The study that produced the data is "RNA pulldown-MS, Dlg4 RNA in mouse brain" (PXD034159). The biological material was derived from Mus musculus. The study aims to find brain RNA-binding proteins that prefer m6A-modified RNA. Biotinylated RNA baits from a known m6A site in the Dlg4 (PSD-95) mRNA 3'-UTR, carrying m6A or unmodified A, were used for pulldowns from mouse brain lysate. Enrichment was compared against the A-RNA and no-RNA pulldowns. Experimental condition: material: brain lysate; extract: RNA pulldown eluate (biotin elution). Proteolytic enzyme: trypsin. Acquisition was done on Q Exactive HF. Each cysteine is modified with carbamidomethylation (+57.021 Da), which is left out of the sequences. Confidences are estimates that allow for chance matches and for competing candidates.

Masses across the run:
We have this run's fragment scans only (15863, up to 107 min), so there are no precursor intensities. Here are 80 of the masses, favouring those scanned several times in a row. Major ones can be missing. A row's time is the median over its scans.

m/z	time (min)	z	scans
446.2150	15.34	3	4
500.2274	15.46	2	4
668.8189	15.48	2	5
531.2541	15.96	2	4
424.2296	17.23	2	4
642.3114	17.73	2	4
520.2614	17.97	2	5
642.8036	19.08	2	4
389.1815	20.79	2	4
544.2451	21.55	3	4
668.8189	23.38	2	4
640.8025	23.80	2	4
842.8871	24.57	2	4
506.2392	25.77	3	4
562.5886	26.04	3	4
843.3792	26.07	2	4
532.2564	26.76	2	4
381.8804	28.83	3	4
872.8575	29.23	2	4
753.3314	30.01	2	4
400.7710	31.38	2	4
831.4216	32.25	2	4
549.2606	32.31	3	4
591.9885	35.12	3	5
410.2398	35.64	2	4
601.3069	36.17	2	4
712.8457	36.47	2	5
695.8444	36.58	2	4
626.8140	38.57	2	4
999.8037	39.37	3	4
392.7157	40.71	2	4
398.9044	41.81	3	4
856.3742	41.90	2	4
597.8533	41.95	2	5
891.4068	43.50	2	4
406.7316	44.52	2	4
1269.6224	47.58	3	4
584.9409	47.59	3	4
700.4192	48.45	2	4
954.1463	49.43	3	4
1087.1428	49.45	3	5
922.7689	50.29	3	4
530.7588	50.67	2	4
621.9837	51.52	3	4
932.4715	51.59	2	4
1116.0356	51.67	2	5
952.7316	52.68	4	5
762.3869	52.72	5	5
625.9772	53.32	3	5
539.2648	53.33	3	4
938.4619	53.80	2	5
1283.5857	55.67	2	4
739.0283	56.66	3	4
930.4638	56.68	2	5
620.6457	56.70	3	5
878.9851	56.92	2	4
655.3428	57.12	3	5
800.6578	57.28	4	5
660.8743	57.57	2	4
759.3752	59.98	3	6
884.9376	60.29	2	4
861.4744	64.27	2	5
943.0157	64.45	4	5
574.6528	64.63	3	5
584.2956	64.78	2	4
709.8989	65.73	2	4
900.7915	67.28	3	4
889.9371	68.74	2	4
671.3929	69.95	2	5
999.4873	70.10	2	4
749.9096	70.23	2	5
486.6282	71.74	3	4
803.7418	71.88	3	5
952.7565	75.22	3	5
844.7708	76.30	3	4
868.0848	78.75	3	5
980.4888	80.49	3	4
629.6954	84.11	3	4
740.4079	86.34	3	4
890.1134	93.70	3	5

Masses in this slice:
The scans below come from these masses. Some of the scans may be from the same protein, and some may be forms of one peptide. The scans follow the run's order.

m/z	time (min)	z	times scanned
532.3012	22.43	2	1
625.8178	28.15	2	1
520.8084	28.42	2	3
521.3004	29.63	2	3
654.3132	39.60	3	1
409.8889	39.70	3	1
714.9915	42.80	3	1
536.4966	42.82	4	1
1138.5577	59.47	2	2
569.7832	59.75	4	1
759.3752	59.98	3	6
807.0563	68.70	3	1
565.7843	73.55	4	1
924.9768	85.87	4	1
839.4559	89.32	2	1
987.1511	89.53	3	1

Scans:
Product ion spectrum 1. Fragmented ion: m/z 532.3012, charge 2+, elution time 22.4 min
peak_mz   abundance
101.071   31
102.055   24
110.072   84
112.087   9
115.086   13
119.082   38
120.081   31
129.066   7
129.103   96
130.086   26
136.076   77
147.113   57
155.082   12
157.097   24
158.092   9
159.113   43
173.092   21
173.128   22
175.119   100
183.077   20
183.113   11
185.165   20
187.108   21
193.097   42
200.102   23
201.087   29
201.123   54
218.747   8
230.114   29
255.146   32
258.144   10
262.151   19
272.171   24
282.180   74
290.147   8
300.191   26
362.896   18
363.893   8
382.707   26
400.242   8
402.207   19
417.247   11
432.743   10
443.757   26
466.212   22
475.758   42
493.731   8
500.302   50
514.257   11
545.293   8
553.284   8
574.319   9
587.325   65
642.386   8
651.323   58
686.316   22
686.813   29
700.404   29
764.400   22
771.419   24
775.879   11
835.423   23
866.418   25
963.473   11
Peaks accounted for:
175.119: y1
466.212: y4
651.323: y6
764.400: y7
382.707: y7^2+
475.758: y9^2+
201.123: b2
300.191: b3
158.092: y1-17
402.207: y4-64
587.325: y6-64
700.404: y7-64
443.757: y9-64^2+
183.113: b2-18
282.180: b3-18
173.128: a2
500.302: precursor-64^2+
112.087: R-17 immonium
Interpretation: ISVLGKGSM(ox)R (0.99)
Protein: KH domain-containing, RNA-binding, signal transduction-associated protein 1 (Khdrbs1, Q60749)

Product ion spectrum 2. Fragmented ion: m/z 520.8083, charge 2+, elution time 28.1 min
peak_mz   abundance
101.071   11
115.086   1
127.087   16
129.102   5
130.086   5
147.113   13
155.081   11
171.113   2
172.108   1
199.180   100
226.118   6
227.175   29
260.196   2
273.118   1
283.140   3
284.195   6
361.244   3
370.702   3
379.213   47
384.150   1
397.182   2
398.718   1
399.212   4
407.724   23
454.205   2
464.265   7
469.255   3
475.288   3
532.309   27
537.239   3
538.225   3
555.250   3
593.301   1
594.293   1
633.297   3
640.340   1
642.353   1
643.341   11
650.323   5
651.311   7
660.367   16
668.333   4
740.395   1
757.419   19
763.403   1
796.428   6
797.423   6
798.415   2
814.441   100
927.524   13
Peaks accounted for:
147.113: y1
260.196: y2
361.244: y3
475.288: y4
532.309: y5
660.367: y6
757.419: y7
379.213: y7^2+
814.441: y8
407.724: y8^2+
927.524: y9
464.265: y9^2+
227.175: b2
284.195: b3
129.102: y1-18
130.086: y1-17
642.353: y6-18
643.341: y6-17
740.395: y7-17
370.702: y7-17^2+
796.428: y8-18
398.718: y8-18^2+
399.212: y8-17^2+
763.403: b8-18
199.180: a2
127.087: GP-28 internal
155.081: GP internal
171.113: LG internal
226.118: PQ internal
273.118: GNT internal
283.140: GPQ internal
397.182: PQGN internal
101.071: Q immonium
Interpretation: ILGPQGNTIK (0.99)
Protein: KH domain-containing, RNA-binding, signal transduction-associated protein 1 (Khdrbs1, Q60749)

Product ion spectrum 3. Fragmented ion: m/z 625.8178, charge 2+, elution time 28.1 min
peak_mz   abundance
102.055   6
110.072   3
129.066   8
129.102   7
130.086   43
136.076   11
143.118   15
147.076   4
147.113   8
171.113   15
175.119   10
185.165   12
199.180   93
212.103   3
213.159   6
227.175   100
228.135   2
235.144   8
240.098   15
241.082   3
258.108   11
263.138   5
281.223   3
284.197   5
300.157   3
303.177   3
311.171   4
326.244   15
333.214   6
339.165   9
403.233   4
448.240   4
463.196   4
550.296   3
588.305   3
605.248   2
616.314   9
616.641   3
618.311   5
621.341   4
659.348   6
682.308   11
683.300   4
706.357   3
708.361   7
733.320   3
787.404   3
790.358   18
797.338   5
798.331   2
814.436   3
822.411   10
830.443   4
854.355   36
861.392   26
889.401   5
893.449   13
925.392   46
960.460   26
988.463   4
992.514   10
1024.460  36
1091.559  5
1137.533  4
Peaks accounted for:
147.113: y1
333.214: y3
448.240: y4
682.308: y6
797.338: y7
854.355: y8
925.392: y9
463.196: y9^2+
1024.460: y10
227.175: b2
326.244: b3
129.102: y1-18
130.086: y1-17
618.311: y6-64
790.358: y8-64
861.392: y9-64
960.460: y10-64
199.180: a2
129.066: AG internal
143.118: VA-28 internal
171.113: VA internal
185.165: LV-28 internal
213.159: LV internal
228.135: VAG internal
284.197: LVA internal
Interpretation: ILVAGDSM(ox)DSVK (0.99)
Protein: AP-2 complex subunit alpha-1 (Ap2a1, P17426)

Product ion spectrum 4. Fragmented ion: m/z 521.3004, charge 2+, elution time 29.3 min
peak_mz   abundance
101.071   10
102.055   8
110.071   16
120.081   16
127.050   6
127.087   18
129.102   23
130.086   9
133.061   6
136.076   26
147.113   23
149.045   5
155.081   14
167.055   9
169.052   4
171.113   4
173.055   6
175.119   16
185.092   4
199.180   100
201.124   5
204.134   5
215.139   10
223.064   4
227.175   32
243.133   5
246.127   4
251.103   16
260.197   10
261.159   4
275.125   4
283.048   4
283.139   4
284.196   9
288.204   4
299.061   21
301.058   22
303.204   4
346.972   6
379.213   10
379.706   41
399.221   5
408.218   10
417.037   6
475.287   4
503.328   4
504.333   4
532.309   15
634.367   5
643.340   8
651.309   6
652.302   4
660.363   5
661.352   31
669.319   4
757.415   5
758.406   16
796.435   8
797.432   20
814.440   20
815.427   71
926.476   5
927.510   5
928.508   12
Relative to scan 2, this peptide measures about 0.98 Da heavier. The peaks in common include scan 2's b2, b3, y1, y2, y4 and y5. Moved by the same mass, divided by the ion's charge: scan 2's y6 to 661.352, y7 to 758.406, y7^2+ to 379.706, y8 to 815.427, y8^2+ to 408.218.
Peaks accounted for:
147.113: y1
260.197: y2
475.287: y4
532.309: y5
661.352: y6
758.406: y7
379.706: y7^2+
815.427: y8
408.218: y8^2+
928.508: y9
227.175: b2
284.196: b3
129.102: y1-18
130.086: y1-17
643.340: y6-18
199.180: a2
127.087: GP-28 internal
155.081: GP internal
171.113: LG internal
215.139: TI internal
Interpretation: ILGPQ(deam)GNTIK (0.98)
Protein: KH domain-containing, RNA-binding, signal transduction-associated protein 1 (Khdrbs1, Q60749)

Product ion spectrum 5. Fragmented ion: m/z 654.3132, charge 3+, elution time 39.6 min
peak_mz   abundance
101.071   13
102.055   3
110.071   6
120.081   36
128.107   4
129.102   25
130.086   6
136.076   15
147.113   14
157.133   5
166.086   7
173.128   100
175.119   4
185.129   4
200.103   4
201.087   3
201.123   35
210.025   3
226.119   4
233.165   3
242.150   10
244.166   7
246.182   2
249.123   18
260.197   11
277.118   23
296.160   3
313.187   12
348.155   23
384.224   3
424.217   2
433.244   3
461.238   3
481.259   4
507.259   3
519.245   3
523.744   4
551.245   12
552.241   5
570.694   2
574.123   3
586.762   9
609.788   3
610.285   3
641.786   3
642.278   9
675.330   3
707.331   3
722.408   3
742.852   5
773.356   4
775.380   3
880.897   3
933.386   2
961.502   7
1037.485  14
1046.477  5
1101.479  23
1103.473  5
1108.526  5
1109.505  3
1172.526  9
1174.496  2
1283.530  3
Peaks accounted for:
147.113: y1
246.182: y2
507.259: y4
773.356: y6
933.386: y7
1101.479: y9
551.245: y9^2+
1172.526: y10
586.762: y10^2+
707.331: y12^2+
742.852: y13^2+
880.897: y15^2+
201.123: b2
129.102: y1-18
130.086: y1-17
1037.485: y9-64
519.245: y9-64^2+
1283.530: y11-17
641.786: y11-18^2+
642.278: y11-17^2+
675.330: y12-64^2+
173.128: a2
157.133: AL-28 internal
185.129: AL internal
200.103: QA internal
201.087: EA internal
242.150: LQ internal
249.123: FE-28 internal
277.118: FE internal
313.187: ALQ internal
348.155: FEA internal
384.224: ALQA internal
461.238: FEAL internal
101.071: Q immonium
102.055: E immonium
110.071: H immonium
120.081: F immonium
Interpretation: TVFEALQAPACHENM(ox)VK (0.99)
Protein: AP-2 complex subunit alpha-1 (Ap2a1, P17426)

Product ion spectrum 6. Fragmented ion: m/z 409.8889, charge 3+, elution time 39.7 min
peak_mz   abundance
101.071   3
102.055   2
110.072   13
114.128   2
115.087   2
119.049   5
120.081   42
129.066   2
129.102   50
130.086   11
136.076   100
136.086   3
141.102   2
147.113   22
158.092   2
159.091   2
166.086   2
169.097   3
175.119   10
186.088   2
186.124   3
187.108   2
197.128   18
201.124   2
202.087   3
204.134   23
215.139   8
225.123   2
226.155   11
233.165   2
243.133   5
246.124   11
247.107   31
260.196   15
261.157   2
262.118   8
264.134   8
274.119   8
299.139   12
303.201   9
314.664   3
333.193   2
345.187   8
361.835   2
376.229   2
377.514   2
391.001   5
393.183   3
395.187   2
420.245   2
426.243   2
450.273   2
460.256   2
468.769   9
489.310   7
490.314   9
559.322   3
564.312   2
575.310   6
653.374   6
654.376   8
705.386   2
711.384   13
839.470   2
Peaks accounted for:
147.113: y1
204.134: y2
303.201: y3
450.273: y4
564.312: y5
711.384: y6
839.470: y7
420.245: y7^2+
468.769: y8^2+
129.102: y1-18
130.086: y1-17
186.124: y2-18
187.108: y2-17
460.256: y8-17^2+
274.119: b2-18
101.071: a1
264.134: a2
226.155: PK internal
262.118: FN internal
120.081: F immonium
136.076: Y immonium
Interpretation: QYPKFNFVGK (0.99)
Protein: KH domain-containing, RNA-binding, signal transduction-associated protein 1 (Khdrbs1, Q60749) (or a close relative)

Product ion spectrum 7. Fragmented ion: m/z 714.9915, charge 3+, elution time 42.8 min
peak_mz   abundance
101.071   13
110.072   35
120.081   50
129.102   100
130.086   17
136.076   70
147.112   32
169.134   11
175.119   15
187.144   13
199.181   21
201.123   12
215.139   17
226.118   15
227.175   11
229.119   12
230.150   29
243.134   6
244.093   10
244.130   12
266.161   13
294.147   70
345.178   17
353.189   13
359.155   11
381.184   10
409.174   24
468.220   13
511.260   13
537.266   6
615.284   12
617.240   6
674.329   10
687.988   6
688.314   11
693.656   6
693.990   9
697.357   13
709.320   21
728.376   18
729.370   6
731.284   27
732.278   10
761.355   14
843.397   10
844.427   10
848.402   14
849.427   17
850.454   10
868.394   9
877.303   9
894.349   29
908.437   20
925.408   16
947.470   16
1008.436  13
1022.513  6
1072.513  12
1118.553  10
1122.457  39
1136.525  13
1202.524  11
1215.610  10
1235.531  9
Peaks accounted for:
147.112: y1
294.147: y2
409.174: y3
537.266: y4
674.329: y5
761.355: y6
381.184: y6^2+
908.437: y7
511.260: y8^2+
1136.525: y9
244.130: b2
359.155: b3
617.240: b5
731.284: b6
894.349: b7
1122.457: b9
1235.531: b10
925.408: b15^2+
129.102: y1-18
130.086: y1-17
230.150: y2-64
345.178: y3-64
697.357: y6-64
844.427: y7-64
226.118: b2-18
693.656: precursor-64^3+
709.320: precursor-17^3+
201.123: LD-28 internal
229.119: LD internal
244.093: EN internal
266.161: HK internal
468.220: SHKN(deam) internal
110.072: H immonium
120.081: F immonium
136.076: Y immonium
693.990: precursor-64^3+ isotope
Interpretation: KDDEENYLDLFSHKN(deam)M(ox)K (0.99)
Protein: KH domain-containing, RNA-binding, signal transduction-associated protein 1 (Khdrbs1, Q60749)

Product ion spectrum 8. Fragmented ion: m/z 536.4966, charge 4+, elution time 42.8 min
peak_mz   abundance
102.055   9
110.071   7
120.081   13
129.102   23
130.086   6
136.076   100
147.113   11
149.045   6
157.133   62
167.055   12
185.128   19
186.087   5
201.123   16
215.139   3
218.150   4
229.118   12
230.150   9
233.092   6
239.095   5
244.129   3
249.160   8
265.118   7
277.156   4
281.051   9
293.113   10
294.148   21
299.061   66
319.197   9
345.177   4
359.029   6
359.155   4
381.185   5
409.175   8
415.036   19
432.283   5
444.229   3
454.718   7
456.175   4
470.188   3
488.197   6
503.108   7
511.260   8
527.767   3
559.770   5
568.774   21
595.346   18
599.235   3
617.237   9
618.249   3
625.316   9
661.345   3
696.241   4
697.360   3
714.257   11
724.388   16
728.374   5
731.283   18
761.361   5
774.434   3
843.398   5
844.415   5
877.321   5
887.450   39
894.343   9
Same neutral mass as scan 7, at another charge and at about the same time. The peaks in common include scan 7's b6, b7, y1, y2, y3, y6, y6^2+ and y8^2+.
Peaks accounted for:
147.113: y1
294.148: y2
409.175: y3
761.361: y6
381.185: y6^2+
454.718: y7^2+
511.260: y8^2+
568.774: y9^2+
625.316: y10^2+
244.129: b2
359.155: b3
488.197: b4
617.237: b5
731.283: b6
894.343: b7
129.102: y1-18
130.086: y1-17
230.150: y2-64
345.177: y3-64
697.360: y6-64
559.770: y9-18^2+
470.188: b4-18
599.235: b5-18
714.257: b6-17
877.321: b7-17
102.055: E immonium
110.071: H immonium
120.081: F immonium
136.076: Y immonium
Interpretation: KDDEENYLDLFSHKN(deam)M(ox)K (0.99)
Protein: KH domain-containing, RNA-binding, signal transduction-associated protein 1 (Khdrbs1, Q60749)

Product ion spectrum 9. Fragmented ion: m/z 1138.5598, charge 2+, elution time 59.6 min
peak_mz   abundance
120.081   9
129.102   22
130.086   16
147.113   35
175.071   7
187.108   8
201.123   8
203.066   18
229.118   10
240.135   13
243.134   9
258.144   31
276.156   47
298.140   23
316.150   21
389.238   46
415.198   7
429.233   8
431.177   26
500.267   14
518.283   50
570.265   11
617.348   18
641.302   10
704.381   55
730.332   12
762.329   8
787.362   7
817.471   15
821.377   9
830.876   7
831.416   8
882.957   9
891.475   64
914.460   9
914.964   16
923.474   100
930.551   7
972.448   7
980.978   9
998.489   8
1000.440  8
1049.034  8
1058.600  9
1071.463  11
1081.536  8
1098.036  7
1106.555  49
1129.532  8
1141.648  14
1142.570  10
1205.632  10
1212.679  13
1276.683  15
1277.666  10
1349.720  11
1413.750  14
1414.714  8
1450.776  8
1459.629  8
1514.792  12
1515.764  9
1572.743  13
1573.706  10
Peaks accounted for:
147.113: y1
276.156: y2
389.238: y3
518.283: y4
617.348: y5
704.381: y6
817.471: y7
930.551: y8
1058.600: y9
1205.632: y10
1276.683: y11
1413.750: y12
1514.792: y13
831.416: y14^2+
923.474: y16^2+
980.978: y17^2+
203.066: b2
316.150: b3
431.177: b4
762.329: b7
1000.440: b9
1071.463: b10
1459.629: b13
730.332: b13^2+
1572.743: b14
129.102: y1-18
130.086: y1-17
258.144: y2-18
500.267: y4-18
1141.648: y10-64
1212.679: y11-64
891.475: y16-64^2+
914.460: y16-18^2+
914.964: y16-17^2+
298.140: b3-18
821.377: b15-18^2+
175.071: a2
972.448: a9
1106.555: precursor-64^2+
1129.532: precursor-18^2+
187.108: SV internal
201.123: SL internal
229.118: LD internal
243.134: EI internal
429.233: LSVE internal
570.265: PSFTH internal
641.302: PSFTHA internal
120.081: F immonium
Interpretation: DSLDPSFTHAM(ox)QLLSVEIEK (0.99)
Protein: KH domain-containing, RNA-binding, signal transduction-associated protein 1 (Khdrbs1, Q60749)

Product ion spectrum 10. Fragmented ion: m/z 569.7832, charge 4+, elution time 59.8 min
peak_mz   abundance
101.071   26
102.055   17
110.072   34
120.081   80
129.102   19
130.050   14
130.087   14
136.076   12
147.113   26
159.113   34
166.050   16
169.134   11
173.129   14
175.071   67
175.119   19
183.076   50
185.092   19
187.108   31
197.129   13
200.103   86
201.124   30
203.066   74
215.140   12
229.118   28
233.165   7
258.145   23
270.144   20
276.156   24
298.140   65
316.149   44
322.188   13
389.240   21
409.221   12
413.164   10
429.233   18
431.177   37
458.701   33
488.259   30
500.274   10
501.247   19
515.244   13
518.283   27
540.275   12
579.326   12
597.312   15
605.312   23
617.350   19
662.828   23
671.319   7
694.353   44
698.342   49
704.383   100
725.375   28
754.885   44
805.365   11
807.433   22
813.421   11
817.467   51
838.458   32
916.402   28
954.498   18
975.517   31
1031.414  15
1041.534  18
The same neutral mass as scan 9, at another charge and at about the same time. Shared peaks include that scan's b4, y1, y2, y3, y4, y5, y6 and y7.
Peaks accounted for:
147.113: y1
276.156: y2
389.240: y3
518.283: y4
617.350: y5
704.383: y6
817.467: y7
203.066: b2
316.149: b3
431.177: b4
129.102: y1-18
130.087: y1-17
258.145: y2-18
500.274: y4-18
298.140: b3-18
413.164: b4-18
175.071: a2
159.113: SV-28 internal
173.129: SL-28 internal
185.092: PS internal
187.108: SV internal
201.124: SL internal
229.118: LD internal
429.233: LSVE internal
101.071: Q immonium
102.055: E immonium
110.072: H immonium
120.081: F immonium
Interpretation: DSLDPSFTHAM(ox)QLLSVEIEK (0.99)
Protein: KH domain-containing, RNA-binding, signal transduction-associated protein 1 (Khdrbs1, Q60749)
Probably mixed in: AQLADSFHLQQFFR (3+, m/z 569.96): y1 175.119, b2 200.103, y2 322.188, y4 597.312, y5 725.375, y6 838.458, y7 975.517

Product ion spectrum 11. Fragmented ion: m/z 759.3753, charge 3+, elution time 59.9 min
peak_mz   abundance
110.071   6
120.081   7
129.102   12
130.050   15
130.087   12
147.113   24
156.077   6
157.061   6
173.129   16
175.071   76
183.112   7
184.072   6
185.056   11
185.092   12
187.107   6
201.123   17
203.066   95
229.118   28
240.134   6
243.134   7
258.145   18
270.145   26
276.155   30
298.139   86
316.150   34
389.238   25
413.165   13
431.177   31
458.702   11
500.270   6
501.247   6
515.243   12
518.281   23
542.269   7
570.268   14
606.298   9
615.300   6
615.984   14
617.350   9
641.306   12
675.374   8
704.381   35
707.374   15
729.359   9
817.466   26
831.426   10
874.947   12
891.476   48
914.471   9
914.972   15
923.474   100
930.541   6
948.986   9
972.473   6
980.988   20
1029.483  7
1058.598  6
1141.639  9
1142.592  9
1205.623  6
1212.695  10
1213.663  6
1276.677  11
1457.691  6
The same neutral mass as scan 10, at another charge and at about the same time. The peaks in common include that scan's b4, y1, y2, y3, y4, y5, y6 and y7.
Peaks accounted for:
147.113: y1
276.155: y2
389.238: y3
518.281: y4
617.350: y5
704.381: y6
817.466: y7
930.541: y8
1058.598: y9
1276.677: y11
707.374: y12^2+
831.426: y14^2+
874.947: y15^2+
923.474: y16^2+
980.988: y17^2+
203.066: b2
316.150: b3
431.177: b4
129.102: y1-18
130.087: y1-17
258.145: y2-18
500.270: y4-18
1141.639: y10-64
675.374: y12-64^2+
891.476: y16-64^2+
914.471: y16-18^2+
948.986: y17-64^2+
972.473: y17-17^2+
185.056: b2-18
298.139: b3-18
413.165: b4-18
175.071: a2
173.129: SL-28 internal
183.112: SL-18 internal
185.092: PS internal
187.107: SV internal
201.123: SL internal
229.118: LD internal
243.134: EI internal
570.268: PSFTH internal
641.306: PSFTHA internal
110.071: H immonium
120.081: F immonium
914.972: y16-18^2+ isotope
Interpretation: DSLDPSFTHAM(ox)QLLSVEIEK (0.99)
Protein: KH domain-containing, RNA-binding, signal transduction-associated protein 1 (Khdrbs1, Q60749)

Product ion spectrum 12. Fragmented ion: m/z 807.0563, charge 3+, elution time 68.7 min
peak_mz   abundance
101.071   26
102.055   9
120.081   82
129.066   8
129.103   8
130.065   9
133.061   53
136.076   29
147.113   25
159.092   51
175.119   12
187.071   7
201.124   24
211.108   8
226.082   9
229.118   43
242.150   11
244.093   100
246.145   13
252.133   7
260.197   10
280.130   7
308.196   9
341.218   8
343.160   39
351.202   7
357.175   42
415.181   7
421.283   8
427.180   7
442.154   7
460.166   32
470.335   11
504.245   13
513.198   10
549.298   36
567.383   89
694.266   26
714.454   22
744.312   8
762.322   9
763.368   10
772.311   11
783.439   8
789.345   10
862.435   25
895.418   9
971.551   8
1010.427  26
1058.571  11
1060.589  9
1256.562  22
Peaks accounted for:
147.113: y1
260.197: y2
470.335: y4
567.383: y5
714.454: y6
971.551: y8
1058.571: y9
244.093: b2
343.160: b3
772.311: b7
129.103: y1-18
226.082: b2-18
744.312: a7
187.071: GE internal
308.196: PPL internal
415.181: VGEE internal
421.283: PPLL internal
101.071: Q immonium
102.055: E immonium
120.081: F immonium
159.092: W immonium
Interpretation: DQVGEENWQQFSEQFPPLLK (0.99)
Protein: Transportin-2 (Tnpo2, Q99LG2)

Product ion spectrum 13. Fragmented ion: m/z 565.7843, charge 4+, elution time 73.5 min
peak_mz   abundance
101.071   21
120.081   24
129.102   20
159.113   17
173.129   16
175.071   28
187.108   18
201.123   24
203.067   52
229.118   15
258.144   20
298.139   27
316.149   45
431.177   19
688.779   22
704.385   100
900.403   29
Compared with scan 10, the neutral mass is about 16.00 Da lighter. Recurring here: that scan's b2, b3, b4 and y6.
Peaks accounted for:
704.385: y6
203.067: b2
316.149: b3
431.177: b4
129.102: y1-18
258.144: y2-18
298.139: b3-18
175.071: a2
159.113: SV-28 internal
173.129: SL-28 internal
187.108: SV internal
201.123: SL internal
229.118: LD internal
101.071: Q immonium
120.081: F immonium
Interpretation: DSLDPSFTHAMQLLSVEIEK (0.60)
Protein: KH domain-containing, RNA-binding, signal transduction-associated protein 1 (Khdrbs1, Q60749), if the peptide is right

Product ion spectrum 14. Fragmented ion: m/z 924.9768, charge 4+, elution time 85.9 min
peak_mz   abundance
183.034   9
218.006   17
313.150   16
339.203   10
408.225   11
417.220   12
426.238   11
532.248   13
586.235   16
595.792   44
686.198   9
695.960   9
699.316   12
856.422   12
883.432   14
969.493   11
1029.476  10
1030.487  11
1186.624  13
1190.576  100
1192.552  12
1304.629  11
Peaks accounted for:
417.220: y3
532.248: y4
1190.576: y10
595.792: y10^2+
1029.476: b10
313.150: b4-18
426.238: b5-18
339.203: PIQ internal
586.235: PETEE internal
699.316: PETEEL internal
1030.487: b10 isotope
Interpretation: ATASIPETEELIAPGTPIQFDIVLPATEFLDQNR (0.60)
Protein: DCC-interacting protein 13-beta (Appl2, Q8K3G9), if the peptide is right

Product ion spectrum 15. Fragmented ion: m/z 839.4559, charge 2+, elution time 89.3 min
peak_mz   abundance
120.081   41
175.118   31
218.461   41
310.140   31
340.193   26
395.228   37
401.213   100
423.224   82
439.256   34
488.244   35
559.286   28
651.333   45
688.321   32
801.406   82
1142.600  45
Peaks accounted for:
175.118: y1
401.213: y3
488.244: y4
559.286: y5
688.321: y6
801.406: y7
1142.600: y10
310.140: b3
423.224: b4
651.333: b6
395.228: a4
439.256: PLID internal
Interpretation: (pyro)-QTPLIDLLLEASPER (0.99)
Protein: WD repeat and FYVE domain-containing protein 3 (Wdfy3, Q6VNB8)

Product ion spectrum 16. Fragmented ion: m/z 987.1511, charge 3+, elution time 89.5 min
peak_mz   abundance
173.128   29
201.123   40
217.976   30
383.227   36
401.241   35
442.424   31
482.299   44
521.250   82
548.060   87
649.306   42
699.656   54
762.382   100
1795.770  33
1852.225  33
Peaks accounted for:
521.250: y4
649.306: y5
762.382: y6
201.123: b2
401.241: b4
383.227: b4-18
482.299: b5-18
173.128: a2
Interpretation: SLLSVFEEDAGTLTDYTNQLLQAM(ox)QR (0.60)
Protein: DCC-interacting protein 13-beta (Appl2, Q8K3G9), if the peptide is right

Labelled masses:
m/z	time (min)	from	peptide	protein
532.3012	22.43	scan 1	ISVLGKGSM(ox)R	Khdrbs1
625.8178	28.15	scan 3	ILVAGDSM(ox)DSVK	Ap2a1
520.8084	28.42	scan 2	ILGPQGNTIK	Khdrbs1
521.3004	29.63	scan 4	ILGPQ(deam)GNTIK	Khdrbs1
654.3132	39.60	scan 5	TVFEALQAPACHENM(ox)VK	Ap2a1
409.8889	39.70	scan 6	QYPKFNFVGK	Khdrbs1 (or a close relative)
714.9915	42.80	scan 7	KDDEENYLDLFSHKN(deam)M(ox)K	Khdrbs1
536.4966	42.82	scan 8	KDDEENYLDLFSHKN(deam)M(ox)K	Khdrbs1
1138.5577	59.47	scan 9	DSLDPSFTHAM(ox)QLLSVEIEK	Khdrbs1
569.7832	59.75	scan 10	DSLDPSFTHAM(ox)QLLSVEIEK	Khdrbs1
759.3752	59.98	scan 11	DSLDPSFTHAM(ox)QLLSVEIEK	Khdrbs1
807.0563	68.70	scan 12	DQVGEENWQQFSEQFPPLLK	Tnpo2
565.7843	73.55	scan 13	DSLDPSFTHAMQLLSVEIEK (uncertain)	Khdrbs1, if the peptide is right
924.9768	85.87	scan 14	ATASIPETEELIAPGTPIQFDIVLPATEFLDQNR (uncertain)	Appl2, if the peptide is right
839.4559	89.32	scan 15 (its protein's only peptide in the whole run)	(pyro)-QTPLIDLLLEASPER	Wdfy3 (rests on one peptide)
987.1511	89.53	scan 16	SLLSVFEEDAGTLTDYTNQLLQAM(ox)QR (uncertain)	Appl2, if the peptide is right

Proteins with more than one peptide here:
- Scans 1, 2, 4, 6, 7, 8, 9, 10 and 11: 5 peptides of KH domain-containing, RNA-binding, signal transduction-associated protein 1 (Khdrbs1, Q60749). These scans cover residues 112-131, 139-155, 166-185 and 195-204 of its 443 residues. 1 of the peptides could also come from a close relative. Scan 13 may belong here too.
- Scans 3 and 5: 2 peptides of AP-2 complex subunit alpha-1 (Ap2a1, P17426). These scans cover residues 154-165 and 482-498 of its 977 residues.